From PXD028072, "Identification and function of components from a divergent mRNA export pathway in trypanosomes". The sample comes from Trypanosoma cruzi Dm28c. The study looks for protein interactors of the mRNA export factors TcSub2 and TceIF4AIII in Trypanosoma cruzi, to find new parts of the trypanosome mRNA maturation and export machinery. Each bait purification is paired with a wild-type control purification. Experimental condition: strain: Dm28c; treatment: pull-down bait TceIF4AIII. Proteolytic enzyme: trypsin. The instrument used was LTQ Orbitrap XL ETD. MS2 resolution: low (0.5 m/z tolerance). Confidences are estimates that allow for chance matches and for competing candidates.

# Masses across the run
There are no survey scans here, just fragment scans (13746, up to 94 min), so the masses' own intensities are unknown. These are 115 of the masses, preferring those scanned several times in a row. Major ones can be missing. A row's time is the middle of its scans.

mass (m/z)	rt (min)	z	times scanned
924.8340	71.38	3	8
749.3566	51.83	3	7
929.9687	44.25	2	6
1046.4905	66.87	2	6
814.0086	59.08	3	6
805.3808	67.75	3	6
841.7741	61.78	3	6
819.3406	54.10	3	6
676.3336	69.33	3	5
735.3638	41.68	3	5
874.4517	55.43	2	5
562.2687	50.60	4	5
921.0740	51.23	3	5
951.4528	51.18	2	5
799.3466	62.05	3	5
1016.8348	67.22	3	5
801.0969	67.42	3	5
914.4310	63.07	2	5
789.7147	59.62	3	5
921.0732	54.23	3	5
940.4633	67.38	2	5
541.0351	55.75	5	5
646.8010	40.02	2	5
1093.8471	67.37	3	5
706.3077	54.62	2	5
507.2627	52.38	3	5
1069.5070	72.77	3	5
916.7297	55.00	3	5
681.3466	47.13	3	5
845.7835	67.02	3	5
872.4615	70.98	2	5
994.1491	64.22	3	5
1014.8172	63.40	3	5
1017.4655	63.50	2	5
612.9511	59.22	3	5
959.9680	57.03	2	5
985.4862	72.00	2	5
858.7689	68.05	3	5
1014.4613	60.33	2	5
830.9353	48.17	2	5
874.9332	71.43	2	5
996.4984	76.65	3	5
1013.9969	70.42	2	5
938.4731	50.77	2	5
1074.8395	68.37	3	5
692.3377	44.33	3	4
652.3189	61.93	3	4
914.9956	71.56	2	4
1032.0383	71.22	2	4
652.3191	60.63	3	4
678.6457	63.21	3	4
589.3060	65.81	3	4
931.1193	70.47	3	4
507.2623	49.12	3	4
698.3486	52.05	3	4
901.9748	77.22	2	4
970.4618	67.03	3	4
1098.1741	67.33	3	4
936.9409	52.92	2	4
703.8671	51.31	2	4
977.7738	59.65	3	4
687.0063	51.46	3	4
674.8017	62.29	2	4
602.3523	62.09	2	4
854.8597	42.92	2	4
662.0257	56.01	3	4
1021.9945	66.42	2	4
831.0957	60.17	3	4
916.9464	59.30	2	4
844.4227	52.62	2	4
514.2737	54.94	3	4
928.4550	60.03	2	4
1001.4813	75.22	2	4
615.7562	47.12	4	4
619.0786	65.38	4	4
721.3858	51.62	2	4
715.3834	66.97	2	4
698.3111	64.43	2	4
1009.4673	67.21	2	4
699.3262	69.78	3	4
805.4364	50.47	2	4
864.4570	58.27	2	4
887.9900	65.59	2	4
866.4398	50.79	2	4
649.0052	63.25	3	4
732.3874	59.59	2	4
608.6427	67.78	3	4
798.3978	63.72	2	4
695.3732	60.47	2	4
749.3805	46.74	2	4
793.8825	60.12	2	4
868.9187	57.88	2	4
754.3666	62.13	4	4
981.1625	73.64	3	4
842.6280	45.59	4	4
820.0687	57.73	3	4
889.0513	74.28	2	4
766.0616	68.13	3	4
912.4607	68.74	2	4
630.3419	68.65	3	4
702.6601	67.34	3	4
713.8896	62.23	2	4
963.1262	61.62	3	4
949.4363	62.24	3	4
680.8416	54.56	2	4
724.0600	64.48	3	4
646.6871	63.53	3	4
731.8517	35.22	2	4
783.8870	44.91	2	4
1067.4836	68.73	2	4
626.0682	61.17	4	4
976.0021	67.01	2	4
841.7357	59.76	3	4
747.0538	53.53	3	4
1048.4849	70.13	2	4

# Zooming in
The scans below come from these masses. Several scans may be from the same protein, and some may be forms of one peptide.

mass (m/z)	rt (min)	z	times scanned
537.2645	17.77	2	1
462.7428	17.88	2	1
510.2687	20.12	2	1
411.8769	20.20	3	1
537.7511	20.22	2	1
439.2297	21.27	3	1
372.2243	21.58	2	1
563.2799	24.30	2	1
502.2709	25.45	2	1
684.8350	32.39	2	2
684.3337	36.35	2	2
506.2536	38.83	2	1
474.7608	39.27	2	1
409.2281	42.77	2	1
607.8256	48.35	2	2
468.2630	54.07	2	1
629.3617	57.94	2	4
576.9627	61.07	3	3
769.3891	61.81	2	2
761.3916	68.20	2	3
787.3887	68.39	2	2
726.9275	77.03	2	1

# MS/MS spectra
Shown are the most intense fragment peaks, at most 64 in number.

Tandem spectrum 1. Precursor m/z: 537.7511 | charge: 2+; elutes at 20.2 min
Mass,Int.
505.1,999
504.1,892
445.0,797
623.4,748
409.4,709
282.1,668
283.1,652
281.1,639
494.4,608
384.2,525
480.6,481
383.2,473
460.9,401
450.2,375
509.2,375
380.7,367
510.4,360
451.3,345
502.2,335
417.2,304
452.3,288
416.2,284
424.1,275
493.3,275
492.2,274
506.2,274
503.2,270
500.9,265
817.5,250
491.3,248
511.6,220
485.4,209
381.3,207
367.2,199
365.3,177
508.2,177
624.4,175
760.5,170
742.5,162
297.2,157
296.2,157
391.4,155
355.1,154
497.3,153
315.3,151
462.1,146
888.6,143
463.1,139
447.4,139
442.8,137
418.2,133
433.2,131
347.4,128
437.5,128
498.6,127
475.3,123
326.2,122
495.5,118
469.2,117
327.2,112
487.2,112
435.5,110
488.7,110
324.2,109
Sequences that fit: {"DAAGHEFATR": 0.99}
Fragment matches:
445.0 y(8)++
623.4 y(5)
409.4 y(7)++
494.4 y(4)
480.6 y(9)++
380.7 y(6)++
817.5 y(7)
624.4 y(5) 13C
760.5 y(6)
297.2 b(4)-H2O
315.3 b(4)
888.6 y(8)
347.4 y(3)
495.5 y(4) 13C

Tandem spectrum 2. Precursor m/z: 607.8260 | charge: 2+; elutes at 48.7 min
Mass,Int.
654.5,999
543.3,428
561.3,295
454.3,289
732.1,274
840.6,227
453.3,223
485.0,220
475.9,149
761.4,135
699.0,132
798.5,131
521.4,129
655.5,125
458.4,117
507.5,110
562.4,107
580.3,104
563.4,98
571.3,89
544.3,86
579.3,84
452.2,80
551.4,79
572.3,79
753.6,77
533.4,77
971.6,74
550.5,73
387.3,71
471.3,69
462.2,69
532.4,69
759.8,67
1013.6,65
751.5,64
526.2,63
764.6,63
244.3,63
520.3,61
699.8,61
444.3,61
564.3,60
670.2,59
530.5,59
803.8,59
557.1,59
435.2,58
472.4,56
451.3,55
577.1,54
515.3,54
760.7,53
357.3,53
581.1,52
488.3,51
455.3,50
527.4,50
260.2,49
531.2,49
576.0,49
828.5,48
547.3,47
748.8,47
Sequences that fit: {"DMQSVPVTLPK": 0.99}
Fragment matches:
654.5 y(6)
543.3 b(5)-H2O
561.3 b(5)
840.6 y(8)
485.0 y(9)++
475.9 y(9)-H2O++
655.5 y(6) 13C
458.4 y(4)
562.4 b(5) 13C
753.6 y(7)
971.6 b(9)
462.2 b(4)
244.3 y(2)
444.3 b(4)-H2O

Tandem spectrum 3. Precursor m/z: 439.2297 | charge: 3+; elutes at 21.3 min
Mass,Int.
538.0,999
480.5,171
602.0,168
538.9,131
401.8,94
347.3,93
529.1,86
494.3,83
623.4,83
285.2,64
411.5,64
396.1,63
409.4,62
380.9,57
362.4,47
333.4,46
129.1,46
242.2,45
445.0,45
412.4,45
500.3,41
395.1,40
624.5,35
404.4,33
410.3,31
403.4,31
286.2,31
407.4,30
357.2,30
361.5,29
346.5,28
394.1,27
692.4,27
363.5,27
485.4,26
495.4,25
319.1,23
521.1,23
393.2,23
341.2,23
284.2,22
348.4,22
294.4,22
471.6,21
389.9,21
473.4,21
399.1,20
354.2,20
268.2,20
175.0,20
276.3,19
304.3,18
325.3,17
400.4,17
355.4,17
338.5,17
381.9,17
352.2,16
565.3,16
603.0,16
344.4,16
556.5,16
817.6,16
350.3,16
Compared with scan 1, the neutral mass is about 241.18 Da heavier. Shared peaks include that scan's y(4), y(5), y(6)++, y(7)++, y(8)++ and y(9)++.
Sequences that fit: {"LKDAAGHEFATR": 0.99}
Fragment matches:
538.0 y(10)++
480.5 y(9)++
602.0 y(11)++
401.8 y(11)+++
347.3 y(3) or b(7)++
529.1 y(10)-H2O++ or y(10)-NH3++
494.3 y(4)
623.4 y(5)
409.4 y(7)++
380.9 y(6)++
242.2 b(2)
445.0 y(8)++
624.5 y(5) 13C
357.2 b(3)
485.4 b(9)++
495.4 y(4) 13C

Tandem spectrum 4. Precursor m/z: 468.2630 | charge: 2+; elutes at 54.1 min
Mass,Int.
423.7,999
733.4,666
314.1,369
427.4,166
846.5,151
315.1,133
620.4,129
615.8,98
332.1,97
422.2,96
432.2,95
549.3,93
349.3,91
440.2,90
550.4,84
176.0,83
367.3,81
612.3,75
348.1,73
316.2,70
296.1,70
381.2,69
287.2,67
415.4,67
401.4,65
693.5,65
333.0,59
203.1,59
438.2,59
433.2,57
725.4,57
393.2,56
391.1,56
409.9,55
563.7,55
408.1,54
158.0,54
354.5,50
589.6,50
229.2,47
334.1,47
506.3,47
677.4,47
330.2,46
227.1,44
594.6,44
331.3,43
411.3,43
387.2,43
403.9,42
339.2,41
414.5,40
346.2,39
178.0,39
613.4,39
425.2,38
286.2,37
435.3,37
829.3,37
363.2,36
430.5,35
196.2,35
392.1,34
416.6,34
Sequences that fit: {"ITQYNLLA": 0.95}
Fragment matches:
733.4 b(6)
846.5 b(7)
620.4 b(5)
203.1 y(2)
506.3 b(4)

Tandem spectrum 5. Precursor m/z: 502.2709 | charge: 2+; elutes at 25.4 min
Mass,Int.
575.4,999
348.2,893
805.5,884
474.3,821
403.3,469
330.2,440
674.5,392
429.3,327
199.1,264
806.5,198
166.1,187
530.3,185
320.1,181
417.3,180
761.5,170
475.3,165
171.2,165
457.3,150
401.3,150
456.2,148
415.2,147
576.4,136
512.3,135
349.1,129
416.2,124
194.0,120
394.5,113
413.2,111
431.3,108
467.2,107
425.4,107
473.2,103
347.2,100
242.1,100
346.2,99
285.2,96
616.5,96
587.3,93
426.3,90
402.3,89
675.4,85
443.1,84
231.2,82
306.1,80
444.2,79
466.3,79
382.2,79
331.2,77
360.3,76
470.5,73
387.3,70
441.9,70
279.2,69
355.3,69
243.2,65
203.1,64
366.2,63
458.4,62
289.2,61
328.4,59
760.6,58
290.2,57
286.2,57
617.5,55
Sequences that fit: {"VVMVTGGANR": 0.99}
Fragment matches:
575.4 y(6)
805.5 y(8)
474.3 y(5)
403.3 y(8)++
330.2 b(3)
674.5 y(7)
429.3 b(4)
199.1 b(2)
806.5 y(8) 13C
530.3 b(5)
417.3 y(4)
475.3 y(5) 13C
171.2 a(2)
401.3 a(4)
576.4 y(6) 13C
512.3 b(5)-H2O
587.3 b(6)
675.4 y(7) 13C
360.3 y(3)
289.2 y(2)

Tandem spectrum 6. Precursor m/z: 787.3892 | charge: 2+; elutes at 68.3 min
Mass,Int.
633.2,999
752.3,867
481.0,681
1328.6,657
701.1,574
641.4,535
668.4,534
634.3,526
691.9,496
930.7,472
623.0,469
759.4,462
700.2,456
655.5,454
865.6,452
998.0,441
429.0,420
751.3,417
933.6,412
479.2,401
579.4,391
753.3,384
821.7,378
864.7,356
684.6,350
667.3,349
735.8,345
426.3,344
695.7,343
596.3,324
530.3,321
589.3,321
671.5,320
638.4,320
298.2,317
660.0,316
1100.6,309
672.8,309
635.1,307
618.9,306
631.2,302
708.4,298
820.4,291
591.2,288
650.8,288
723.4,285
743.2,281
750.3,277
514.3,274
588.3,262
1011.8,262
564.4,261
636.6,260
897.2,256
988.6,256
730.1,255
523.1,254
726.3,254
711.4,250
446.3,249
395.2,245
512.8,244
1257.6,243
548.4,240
Sequences that fit: {"(+27.99)-ELEQISSEALEAAR": 0.85}
Fragment matches:
1328.6 b(12)
641.4 b(5)
759.4 y(7)
933.6 y(9)
588.3 y(11)++
711.4 b(6)-NH3
446.3 y(4)
1257.6 b(11)

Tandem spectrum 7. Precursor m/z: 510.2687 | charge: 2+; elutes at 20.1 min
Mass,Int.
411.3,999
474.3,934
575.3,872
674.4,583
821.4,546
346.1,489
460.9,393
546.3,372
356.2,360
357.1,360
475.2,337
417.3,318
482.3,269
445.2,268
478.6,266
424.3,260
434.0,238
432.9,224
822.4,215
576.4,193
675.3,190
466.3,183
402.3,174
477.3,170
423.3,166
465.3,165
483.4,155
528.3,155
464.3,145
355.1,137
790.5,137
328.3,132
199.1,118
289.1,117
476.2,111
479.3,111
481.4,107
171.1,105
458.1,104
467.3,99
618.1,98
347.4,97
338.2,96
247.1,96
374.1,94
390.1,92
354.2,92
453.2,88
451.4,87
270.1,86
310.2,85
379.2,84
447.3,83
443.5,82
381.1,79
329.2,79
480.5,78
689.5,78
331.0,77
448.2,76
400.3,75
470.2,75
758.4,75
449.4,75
Compared with scan 5, the neutral mass is about 16.00 Da heavier. Recurring here: that scan's b(2), y(2), y(4), y(5), y(6) and y(7). Shifted by that mass, divided by the ion's charge: scan 5's b(3) to 346.1, b(4) to 445.2, b(5) to 546.3, y(8) to 821.4, y(8)++ to 411.3.
Sequences that fit: {"VVM(+15.99)VTGGANR": 0.99}
Fragment matches:
411.3 y(8)++
474.3 y(5)
575.3 y(6)
674.4 y(7)
821.4 y(8)
346.1 b(3)
460.9 y(9)++
546.3 b(5)
475.2 y(5) 13C
417.3 y(4)
445.2 b(4)
822.4 y(8) 13C
576.4 y(6) 13C
675.3 y(7) 13C
528.3 b(5)-H2O
199.1 b(2)
289.1 y(2)
171.1 a(2)
400.3 y(4)-NH3

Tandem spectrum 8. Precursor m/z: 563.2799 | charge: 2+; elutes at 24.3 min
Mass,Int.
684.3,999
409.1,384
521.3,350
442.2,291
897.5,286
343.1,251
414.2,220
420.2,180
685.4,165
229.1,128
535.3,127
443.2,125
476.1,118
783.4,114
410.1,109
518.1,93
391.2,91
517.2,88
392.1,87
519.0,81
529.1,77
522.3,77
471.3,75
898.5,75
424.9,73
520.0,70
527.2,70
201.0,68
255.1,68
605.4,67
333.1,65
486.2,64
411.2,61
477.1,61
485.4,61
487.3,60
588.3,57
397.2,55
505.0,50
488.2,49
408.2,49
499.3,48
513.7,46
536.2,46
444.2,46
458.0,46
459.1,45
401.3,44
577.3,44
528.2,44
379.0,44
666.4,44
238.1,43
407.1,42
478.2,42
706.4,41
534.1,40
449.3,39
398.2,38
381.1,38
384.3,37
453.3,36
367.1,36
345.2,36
Sequences that fit: {"VENVYTSTGR": 0.99}
Fragment matches:
684.3 y(6)
521.3 y(5)
442.2 b(4)
897.5 y(8)
343.1 b(3)
414.2 a(4)
420.2 y(4)
685.4 y(6) 13C
229.1 b(2)
783.4 y(7)
522.3 y(5) 13C
898.5 y(8) 13C
605.4 b(5)
333.1 y(3)
588.3 b(5)-NH3
577.3 a(5)
706.4 b(6)

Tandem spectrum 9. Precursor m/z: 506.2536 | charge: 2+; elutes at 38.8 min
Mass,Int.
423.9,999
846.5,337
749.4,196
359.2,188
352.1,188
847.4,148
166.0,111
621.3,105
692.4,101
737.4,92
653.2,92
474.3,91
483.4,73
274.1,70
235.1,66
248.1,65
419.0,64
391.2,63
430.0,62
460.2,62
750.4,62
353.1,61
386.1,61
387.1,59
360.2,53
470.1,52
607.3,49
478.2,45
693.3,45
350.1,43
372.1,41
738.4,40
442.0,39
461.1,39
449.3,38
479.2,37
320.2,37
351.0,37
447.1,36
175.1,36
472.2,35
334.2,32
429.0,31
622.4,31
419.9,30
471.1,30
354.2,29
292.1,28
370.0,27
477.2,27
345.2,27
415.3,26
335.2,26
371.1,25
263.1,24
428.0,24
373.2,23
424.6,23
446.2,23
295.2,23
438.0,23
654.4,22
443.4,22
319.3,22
Sequences that fit: {"(+27.99)-HPGAFDIAR": 0.90}
Fragment matches:
423.9 y(8)++
846.5 y(8)
749.4 y(7)
359.2 y(3)
847.4 y(8) 13C
166.0 b(1)
621.3 y(5)
692.4 y(6)
653.2 b(6)
474.3 y(4)
235.1 a(2)
391.2 b(4)
750.4 y(7) 13C
360.2 y(3) 13C
693.3 y(6) 13C
320.2 b(3)
175.1 y(1)
622.4 y(5) 13C
292.1 a(3)
263.1 b(2)
654.4 b(6) 13C

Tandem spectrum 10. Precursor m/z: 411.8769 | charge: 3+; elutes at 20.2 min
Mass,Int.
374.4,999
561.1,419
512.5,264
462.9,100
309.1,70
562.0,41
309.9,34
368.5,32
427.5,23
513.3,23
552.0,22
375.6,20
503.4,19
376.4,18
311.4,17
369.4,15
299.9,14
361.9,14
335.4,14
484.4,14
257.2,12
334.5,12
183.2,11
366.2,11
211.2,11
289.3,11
Sequences that fit: {"IPVAMTHDGHR": 0.99}
Fragment matches:
374.4 y(10)+++
561.1 y(10)++
512.5 y(9)++ or b(5)
462.9 y(8)++
309.1 y(8)+++
427.5 y(7)++
552.0 y(10)-H2O++

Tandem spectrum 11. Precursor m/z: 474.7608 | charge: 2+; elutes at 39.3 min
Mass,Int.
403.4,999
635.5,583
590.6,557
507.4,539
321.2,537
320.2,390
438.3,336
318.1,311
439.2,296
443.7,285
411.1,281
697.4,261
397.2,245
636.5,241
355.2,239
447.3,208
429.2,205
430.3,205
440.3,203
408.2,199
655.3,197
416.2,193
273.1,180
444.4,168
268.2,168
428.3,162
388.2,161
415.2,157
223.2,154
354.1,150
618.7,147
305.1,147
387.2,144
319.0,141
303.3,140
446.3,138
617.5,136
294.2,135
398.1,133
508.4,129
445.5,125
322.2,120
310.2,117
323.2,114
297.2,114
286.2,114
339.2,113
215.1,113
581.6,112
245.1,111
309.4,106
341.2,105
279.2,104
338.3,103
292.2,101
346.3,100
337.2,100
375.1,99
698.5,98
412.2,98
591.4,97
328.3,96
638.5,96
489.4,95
Sequences that fit: none found

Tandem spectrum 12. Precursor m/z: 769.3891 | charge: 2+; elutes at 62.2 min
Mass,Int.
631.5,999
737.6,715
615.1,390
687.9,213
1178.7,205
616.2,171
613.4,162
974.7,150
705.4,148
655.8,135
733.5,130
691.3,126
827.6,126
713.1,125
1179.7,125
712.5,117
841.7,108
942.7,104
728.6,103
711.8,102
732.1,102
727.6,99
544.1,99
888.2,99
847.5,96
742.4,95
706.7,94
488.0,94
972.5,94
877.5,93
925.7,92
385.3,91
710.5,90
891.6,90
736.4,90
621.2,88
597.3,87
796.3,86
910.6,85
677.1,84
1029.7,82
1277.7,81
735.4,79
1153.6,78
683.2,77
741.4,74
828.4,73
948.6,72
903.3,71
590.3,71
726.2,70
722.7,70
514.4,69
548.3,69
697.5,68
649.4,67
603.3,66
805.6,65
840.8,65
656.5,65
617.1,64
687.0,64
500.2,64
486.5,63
Sequences that fit: {"YPVGFM(+15.99)DVVEIPR": 0.90}
Fragment matches:
687.9 y(12)++
1178.7 y(10)
613.4 y(5)
974.7 y(8)
827.6 y(7)
1179.7 y(10) 13C
712.5 y(6)
488.0 y(8)++
385.3 y(3)
1277.7 y(11)
1153.6 b(10)
828.4 y(7) 13C
514.4 y(4)

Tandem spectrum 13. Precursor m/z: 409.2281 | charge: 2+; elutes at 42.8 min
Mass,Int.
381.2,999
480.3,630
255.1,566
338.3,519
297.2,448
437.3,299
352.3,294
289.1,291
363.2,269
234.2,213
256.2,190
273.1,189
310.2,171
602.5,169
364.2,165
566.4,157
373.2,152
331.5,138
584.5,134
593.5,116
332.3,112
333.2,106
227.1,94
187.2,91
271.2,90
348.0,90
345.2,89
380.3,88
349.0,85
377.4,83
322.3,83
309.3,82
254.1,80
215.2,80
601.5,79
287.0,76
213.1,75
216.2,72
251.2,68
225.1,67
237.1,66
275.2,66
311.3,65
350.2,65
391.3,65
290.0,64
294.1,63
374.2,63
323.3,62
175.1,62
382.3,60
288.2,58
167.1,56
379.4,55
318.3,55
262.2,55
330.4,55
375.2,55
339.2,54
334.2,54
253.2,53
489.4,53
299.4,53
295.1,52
Sequences that fit: {"(-17.03)-QIIVM(+15.99)SK": 0.90}
Fragment matches:
381.2 y(3)
480.3 y(4)
338.3 b(3)
297.2 y(5)++
437.3 b(4)
234.2 y(2)
310.2 a(3)
566.4 b(5)-H2O
584.5 b(5)
593.5 y(5)
225.1 b(2)
382.3 y(3) 13C

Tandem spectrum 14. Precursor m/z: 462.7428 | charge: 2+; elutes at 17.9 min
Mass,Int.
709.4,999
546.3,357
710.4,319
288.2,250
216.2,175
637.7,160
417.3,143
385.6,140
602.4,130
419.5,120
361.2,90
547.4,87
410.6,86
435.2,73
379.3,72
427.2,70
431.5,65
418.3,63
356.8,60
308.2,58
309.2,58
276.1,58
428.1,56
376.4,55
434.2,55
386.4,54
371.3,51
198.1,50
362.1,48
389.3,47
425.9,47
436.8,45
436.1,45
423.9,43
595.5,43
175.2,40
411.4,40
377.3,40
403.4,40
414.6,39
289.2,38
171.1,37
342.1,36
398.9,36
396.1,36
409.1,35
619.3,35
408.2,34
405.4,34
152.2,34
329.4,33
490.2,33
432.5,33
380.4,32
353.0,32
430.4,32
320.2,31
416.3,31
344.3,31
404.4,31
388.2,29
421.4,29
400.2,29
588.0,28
Sequences that fit: {"SKYEELR": 0.99}
Fragment matches:
709.4 y(5)
546.3 y(4)
710.4 y(5) 13C
288.2 y(2)
216.2 b(2)
417.3 y(3)
419.5 y(6)++
361.2 b(3)-H2O
547.4 y(4) 13C
379.3 b(3)
175.2 y(1)
619.3 b(5)-H2O

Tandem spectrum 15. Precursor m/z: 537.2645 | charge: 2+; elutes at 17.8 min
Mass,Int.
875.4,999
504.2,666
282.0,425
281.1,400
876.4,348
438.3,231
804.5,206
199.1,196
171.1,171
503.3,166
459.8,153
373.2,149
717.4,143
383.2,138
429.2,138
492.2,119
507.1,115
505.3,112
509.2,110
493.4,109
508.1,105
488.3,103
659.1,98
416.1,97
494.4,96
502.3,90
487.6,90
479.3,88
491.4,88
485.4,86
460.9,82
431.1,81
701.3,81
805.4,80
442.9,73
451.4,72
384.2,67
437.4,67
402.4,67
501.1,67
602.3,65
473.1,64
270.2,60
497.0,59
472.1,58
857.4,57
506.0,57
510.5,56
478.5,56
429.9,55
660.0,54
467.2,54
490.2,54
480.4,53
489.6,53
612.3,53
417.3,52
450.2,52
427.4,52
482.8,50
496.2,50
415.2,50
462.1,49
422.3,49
Sequences that fit: {"VVASDNDPTR": 0.99}
Fragment matches:
875.4 y(8)
876.4 y(8) 13C
438.3 y(8)++
804.5 y(7)
199.1 b(2)
171.1 a(2)
373.2 y(3)
717.4 y(6)
488.3 y(4)
701.3 b(7)
805.4 y(7) 13C
602.3 y(5)
270.2 b(3)
472.1 b(5)
857.4 y(8)-H2O

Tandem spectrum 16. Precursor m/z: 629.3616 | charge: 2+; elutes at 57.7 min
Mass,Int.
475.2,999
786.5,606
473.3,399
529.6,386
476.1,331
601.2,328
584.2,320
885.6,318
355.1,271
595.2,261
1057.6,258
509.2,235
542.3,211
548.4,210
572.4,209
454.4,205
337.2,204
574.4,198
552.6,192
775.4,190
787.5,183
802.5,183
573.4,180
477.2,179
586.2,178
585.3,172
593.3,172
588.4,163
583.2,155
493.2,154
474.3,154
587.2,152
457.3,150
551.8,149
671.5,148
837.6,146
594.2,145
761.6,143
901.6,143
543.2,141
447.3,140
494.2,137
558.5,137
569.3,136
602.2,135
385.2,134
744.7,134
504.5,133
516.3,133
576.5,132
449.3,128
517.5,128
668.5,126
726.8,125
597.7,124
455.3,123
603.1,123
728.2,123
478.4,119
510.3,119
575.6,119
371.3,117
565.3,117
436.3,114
Sequences that fit: {"TVTAVDVVNALR": 0.99}
Fragment matches:
786.5 y(7)
473.3 y(4)
529.6 y(10)++
885.6 y(8)
1057.6 y(10)
572.4 y(5)
454.4 b(5)-H2O
787.5 y(7) 13C
474.3 y(4) 13C
671.5 y(6)
569.3 b(6)-H2O

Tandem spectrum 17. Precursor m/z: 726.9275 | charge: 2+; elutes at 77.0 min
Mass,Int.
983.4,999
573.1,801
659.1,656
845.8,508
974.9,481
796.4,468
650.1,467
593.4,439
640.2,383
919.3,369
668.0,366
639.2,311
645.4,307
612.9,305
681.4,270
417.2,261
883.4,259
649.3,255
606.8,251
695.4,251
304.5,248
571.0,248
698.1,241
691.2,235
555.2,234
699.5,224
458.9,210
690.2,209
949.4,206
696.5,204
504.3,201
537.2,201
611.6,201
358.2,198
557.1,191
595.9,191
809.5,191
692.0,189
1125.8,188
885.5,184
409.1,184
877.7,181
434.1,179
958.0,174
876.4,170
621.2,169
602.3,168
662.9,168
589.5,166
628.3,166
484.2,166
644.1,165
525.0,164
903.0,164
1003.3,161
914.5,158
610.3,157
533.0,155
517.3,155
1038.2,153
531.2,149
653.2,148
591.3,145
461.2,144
Sequences that fit: unassigned

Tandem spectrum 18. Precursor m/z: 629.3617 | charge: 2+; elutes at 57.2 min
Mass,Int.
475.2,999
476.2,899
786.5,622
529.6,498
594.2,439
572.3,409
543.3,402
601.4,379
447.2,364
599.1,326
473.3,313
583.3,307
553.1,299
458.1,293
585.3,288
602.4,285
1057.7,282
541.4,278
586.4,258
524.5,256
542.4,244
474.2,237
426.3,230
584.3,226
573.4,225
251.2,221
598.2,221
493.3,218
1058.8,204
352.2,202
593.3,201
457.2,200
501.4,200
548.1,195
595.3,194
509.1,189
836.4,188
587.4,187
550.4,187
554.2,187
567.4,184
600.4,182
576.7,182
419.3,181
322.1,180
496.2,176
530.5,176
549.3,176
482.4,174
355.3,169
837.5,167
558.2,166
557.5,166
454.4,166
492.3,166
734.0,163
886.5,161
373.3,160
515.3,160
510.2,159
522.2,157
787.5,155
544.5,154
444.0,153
Same precursor as scan 16. The peaks in common include scan 16's y(4), y(5), y(7), y(10) and y(10)++.
Sequences that fit: {"TVTAVDVVNALR": 0.90}
Fragment matches:
786.5 y(7)
529.6 y(10)++
572.3 y(5)
473.3 y(4)
1057.7 y(10)
1058.8 y(10) 13C
355.3 b(4)-H2O
454.4 b(5)-H2O
373.3 b(4)
787.5 y(7) 13C

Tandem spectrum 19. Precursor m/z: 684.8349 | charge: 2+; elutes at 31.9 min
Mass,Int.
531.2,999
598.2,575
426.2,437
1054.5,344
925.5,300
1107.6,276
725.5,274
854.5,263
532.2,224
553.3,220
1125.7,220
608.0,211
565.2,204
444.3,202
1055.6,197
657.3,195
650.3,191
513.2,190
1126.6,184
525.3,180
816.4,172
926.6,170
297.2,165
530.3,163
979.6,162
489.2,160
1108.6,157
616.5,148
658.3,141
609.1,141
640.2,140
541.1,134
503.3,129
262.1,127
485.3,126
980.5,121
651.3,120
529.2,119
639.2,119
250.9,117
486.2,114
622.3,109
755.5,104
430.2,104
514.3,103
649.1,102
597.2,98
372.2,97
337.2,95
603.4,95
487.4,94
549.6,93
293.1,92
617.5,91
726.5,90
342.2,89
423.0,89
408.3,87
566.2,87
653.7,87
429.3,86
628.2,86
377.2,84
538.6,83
Sequences that fit: unidentified

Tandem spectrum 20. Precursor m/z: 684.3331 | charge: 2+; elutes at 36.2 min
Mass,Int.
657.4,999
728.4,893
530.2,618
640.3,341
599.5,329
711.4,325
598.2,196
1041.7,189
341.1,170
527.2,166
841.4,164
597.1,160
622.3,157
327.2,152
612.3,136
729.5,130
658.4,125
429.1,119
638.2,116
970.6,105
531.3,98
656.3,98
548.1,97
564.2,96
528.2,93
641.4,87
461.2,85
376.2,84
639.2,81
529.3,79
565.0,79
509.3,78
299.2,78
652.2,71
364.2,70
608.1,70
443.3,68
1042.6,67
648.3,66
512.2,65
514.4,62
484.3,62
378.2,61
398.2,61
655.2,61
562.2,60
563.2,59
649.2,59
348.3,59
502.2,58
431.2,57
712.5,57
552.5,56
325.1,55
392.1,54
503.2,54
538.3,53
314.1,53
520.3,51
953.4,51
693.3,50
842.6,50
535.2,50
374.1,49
Sequences that fit: {"YYAEIAPEAGQR": 0.99}
Fragment matches:
657.4 y(6)
728.4 y(7)
640.3 b(5)
711.4 b(6)
1041.7 y(10)
527.2 b(4)
841.4 y(8)
622.3 b(5)-H2O
327.2 b(2)
612.3 a(5)
729.5 y(7) 13C
658.4 y(6) 13C
970.6 y(9)
641.4 b(5) 13C
509.3 b(4)-H2O
299.2 a(2)
1042.6 y(10) 13C
398.2 b(3)
431.2 y(4)
712.5 b(6) 13C
953.4 y(9)-NH3
693.3 b(6)-H2O
842.6 y(8) 13C

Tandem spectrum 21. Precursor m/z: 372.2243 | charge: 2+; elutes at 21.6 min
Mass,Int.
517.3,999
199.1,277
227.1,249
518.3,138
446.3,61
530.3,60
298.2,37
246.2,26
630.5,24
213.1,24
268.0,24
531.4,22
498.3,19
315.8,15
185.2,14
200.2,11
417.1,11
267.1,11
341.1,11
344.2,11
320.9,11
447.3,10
Sequences that fit: {"LIAAEAR": 0.98}
Fragment matches:
517.3 y(5)
199.1 a(2)
227.1 b(2)
518.3 y(5) 13C
446.3 y(4)
298.2 b(3)
246.2 y(2)
630.5 y(6)
498.3 b(5)
447.3 y(4) 13C

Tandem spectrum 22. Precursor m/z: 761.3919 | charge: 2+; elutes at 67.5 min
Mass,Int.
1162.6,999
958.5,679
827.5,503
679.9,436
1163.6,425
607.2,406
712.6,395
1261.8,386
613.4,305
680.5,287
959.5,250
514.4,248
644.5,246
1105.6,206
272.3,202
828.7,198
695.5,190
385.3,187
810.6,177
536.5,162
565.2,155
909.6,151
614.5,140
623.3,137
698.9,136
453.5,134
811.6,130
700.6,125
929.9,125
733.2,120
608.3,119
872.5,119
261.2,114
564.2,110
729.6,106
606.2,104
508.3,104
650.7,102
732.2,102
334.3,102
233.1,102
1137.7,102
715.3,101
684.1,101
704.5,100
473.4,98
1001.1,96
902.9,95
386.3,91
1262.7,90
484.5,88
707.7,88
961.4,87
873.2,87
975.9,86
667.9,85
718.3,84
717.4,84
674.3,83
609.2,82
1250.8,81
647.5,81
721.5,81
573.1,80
Compared with scan 12, this peptide measures about 15.99 Da lighter. Shared peaks include that scan's y(3), y(4), y(5), y(6) and y(7). Moved by the same mass, divided by the ion's charge: scan 12's b(10) to 1137.7, y(8) to 958.5, y(10) to 1162.6, y(11) to 1261.8, y(12)++ to 679.9.
Sequences that fit: {"YPVGFMDVVEIPR": 0.99}
Fragment matches:
1162.6 y(10)
958.5 y(8)
827.5 y(7)
679.9 y(12)++
1163.6 y(10) 13C
712.6 y(6)
1261.8 y(11)
613.4 y(5)
959.5 y(8) 13C
514.4 y(4)
1105.6 y(9)
272.3 y(2)
828.7 y(7) 13C
695.5 b(6) or y(6)-NH3
385.3 y(3)
810.6 b(7) or y(7)-NH3
536.5 a(5)
909.6 b(8)
614.5 y(5) 13C
261.2 b(2)
564.2 b(5)
233.1 a(2)
1137.7 b(10)
1262.7 y(11) 13C
1250.8 b(11)
573.1 y(10)-H2O++

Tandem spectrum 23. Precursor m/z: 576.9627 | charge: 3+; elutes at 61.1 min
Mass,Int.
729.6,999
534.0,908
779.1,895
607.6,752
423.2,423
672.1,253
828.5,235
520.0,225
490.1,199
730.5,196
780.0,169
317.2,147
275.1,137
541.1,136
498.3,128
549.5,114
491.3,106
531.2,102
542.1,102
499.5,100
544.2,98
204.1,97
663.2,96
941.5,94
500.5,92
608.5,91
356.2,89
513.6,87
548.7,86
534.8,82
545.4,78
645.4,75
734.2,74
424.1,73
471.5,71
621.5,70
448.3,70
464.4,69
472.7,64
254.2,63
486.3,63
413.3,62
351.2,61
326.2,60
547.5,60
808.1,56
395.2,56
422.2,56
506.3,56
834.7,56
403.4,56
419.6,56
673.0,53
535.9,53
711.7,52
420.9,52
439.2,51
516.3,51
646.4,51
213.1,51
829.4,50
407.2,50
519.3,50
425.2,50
Sequences that fit: {"ATVDEFPVC(+57.02)IHVVSR": 0.99}
Fragment matches:
729.6 y(12)++
534.0 y(9)++
779.1 y(13)++
607.6 y(10)++
672.1 y(11)++
498.3 b(5)-H2O
663.2 b(6)
356.2 y(9)+++ or y(6)++
254.2 b(3)-H2O
516.3 b(5)

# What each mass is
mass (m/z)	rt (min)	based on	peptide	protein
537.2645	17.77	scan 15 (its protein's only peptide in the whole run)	VVASDNDPTR	Uncharacterized protein (V5B8V4) (rests on one peptide)
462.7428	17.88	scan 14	SKYEELR	60S ribosomal protein L10 (A0A7J6Y4T4)
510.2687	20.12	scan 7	VVM(+15.99)VTGGANR	rpS4-3
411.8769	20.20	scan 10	IPVAMTHDGHR	rpS4-3
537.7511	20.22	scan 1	DAAGHEFATR	rpS4-3
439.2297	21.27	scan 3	LKDAAGHEFATR	rpS4-3
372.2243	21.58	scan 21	LIAAEAR	rpS4-3
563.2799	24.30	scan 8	VENVYTSTGR	rpS4-3
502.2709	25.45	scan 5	VVMVTGGANR	rpS4-3
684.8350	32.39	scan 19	unknown	-
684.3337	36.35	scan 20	YYAEIAPEAGQR	14-3-3 protein (V5B9L7)
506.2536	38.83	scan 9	(+27.99)-HPGAFDIAR	rpS4-3
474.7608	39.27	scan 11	unknown	-
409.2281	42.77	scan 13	(-17.03)-QIIVM(+15.99)SK	60S ribosomal protein L10 (A0A7J6Y4T4)
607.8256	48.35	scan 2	DMQSVPVTLPK	rpS4-3
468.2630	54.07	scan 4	ITQYNLLA	60S ribosomal protein L10 (A0A7J6Y4T4)
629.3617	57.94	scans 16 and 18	TVTAVDVVNALR	Histone H4 (V5BAE8)
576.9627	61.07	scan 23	ATVDEFPVC(+57.02)IHVVSR	60S ribosomal protein L10 (A0A7J6Y4T4)
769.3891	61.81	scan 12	YPVGFM(+15.99)DVVEIPR	rpS4-3
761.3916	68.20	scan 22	YPVGFMDVVEIPR	rpS4-3
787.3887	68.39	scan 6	(+27.99)-ELEQISSEALEAAR	60S ribosomal protein L10 (A0A7J6Y4T4)
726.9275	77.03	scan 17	unknown	-

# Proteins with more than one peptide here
- Scans 1, 2, 3, 5, 7, 8, 9, 10, 12, 21 and 22: 9 peptides of 40S ribosomal protein S4 (rpS4-3, O62594). These scans cover residues 79-91, 123-143, 177-186, 198-218, 228-238 and 254-260 of its 273 residues.
- Scans 4, 6, 13, 14 and 23: 5 peptides of 60S ribosomal protein L10 (ECC02_005312, A0A7J6Y4T4). These scans cover residues 83-111, 205-211, 221-227 and 248-255 of its 255 residues.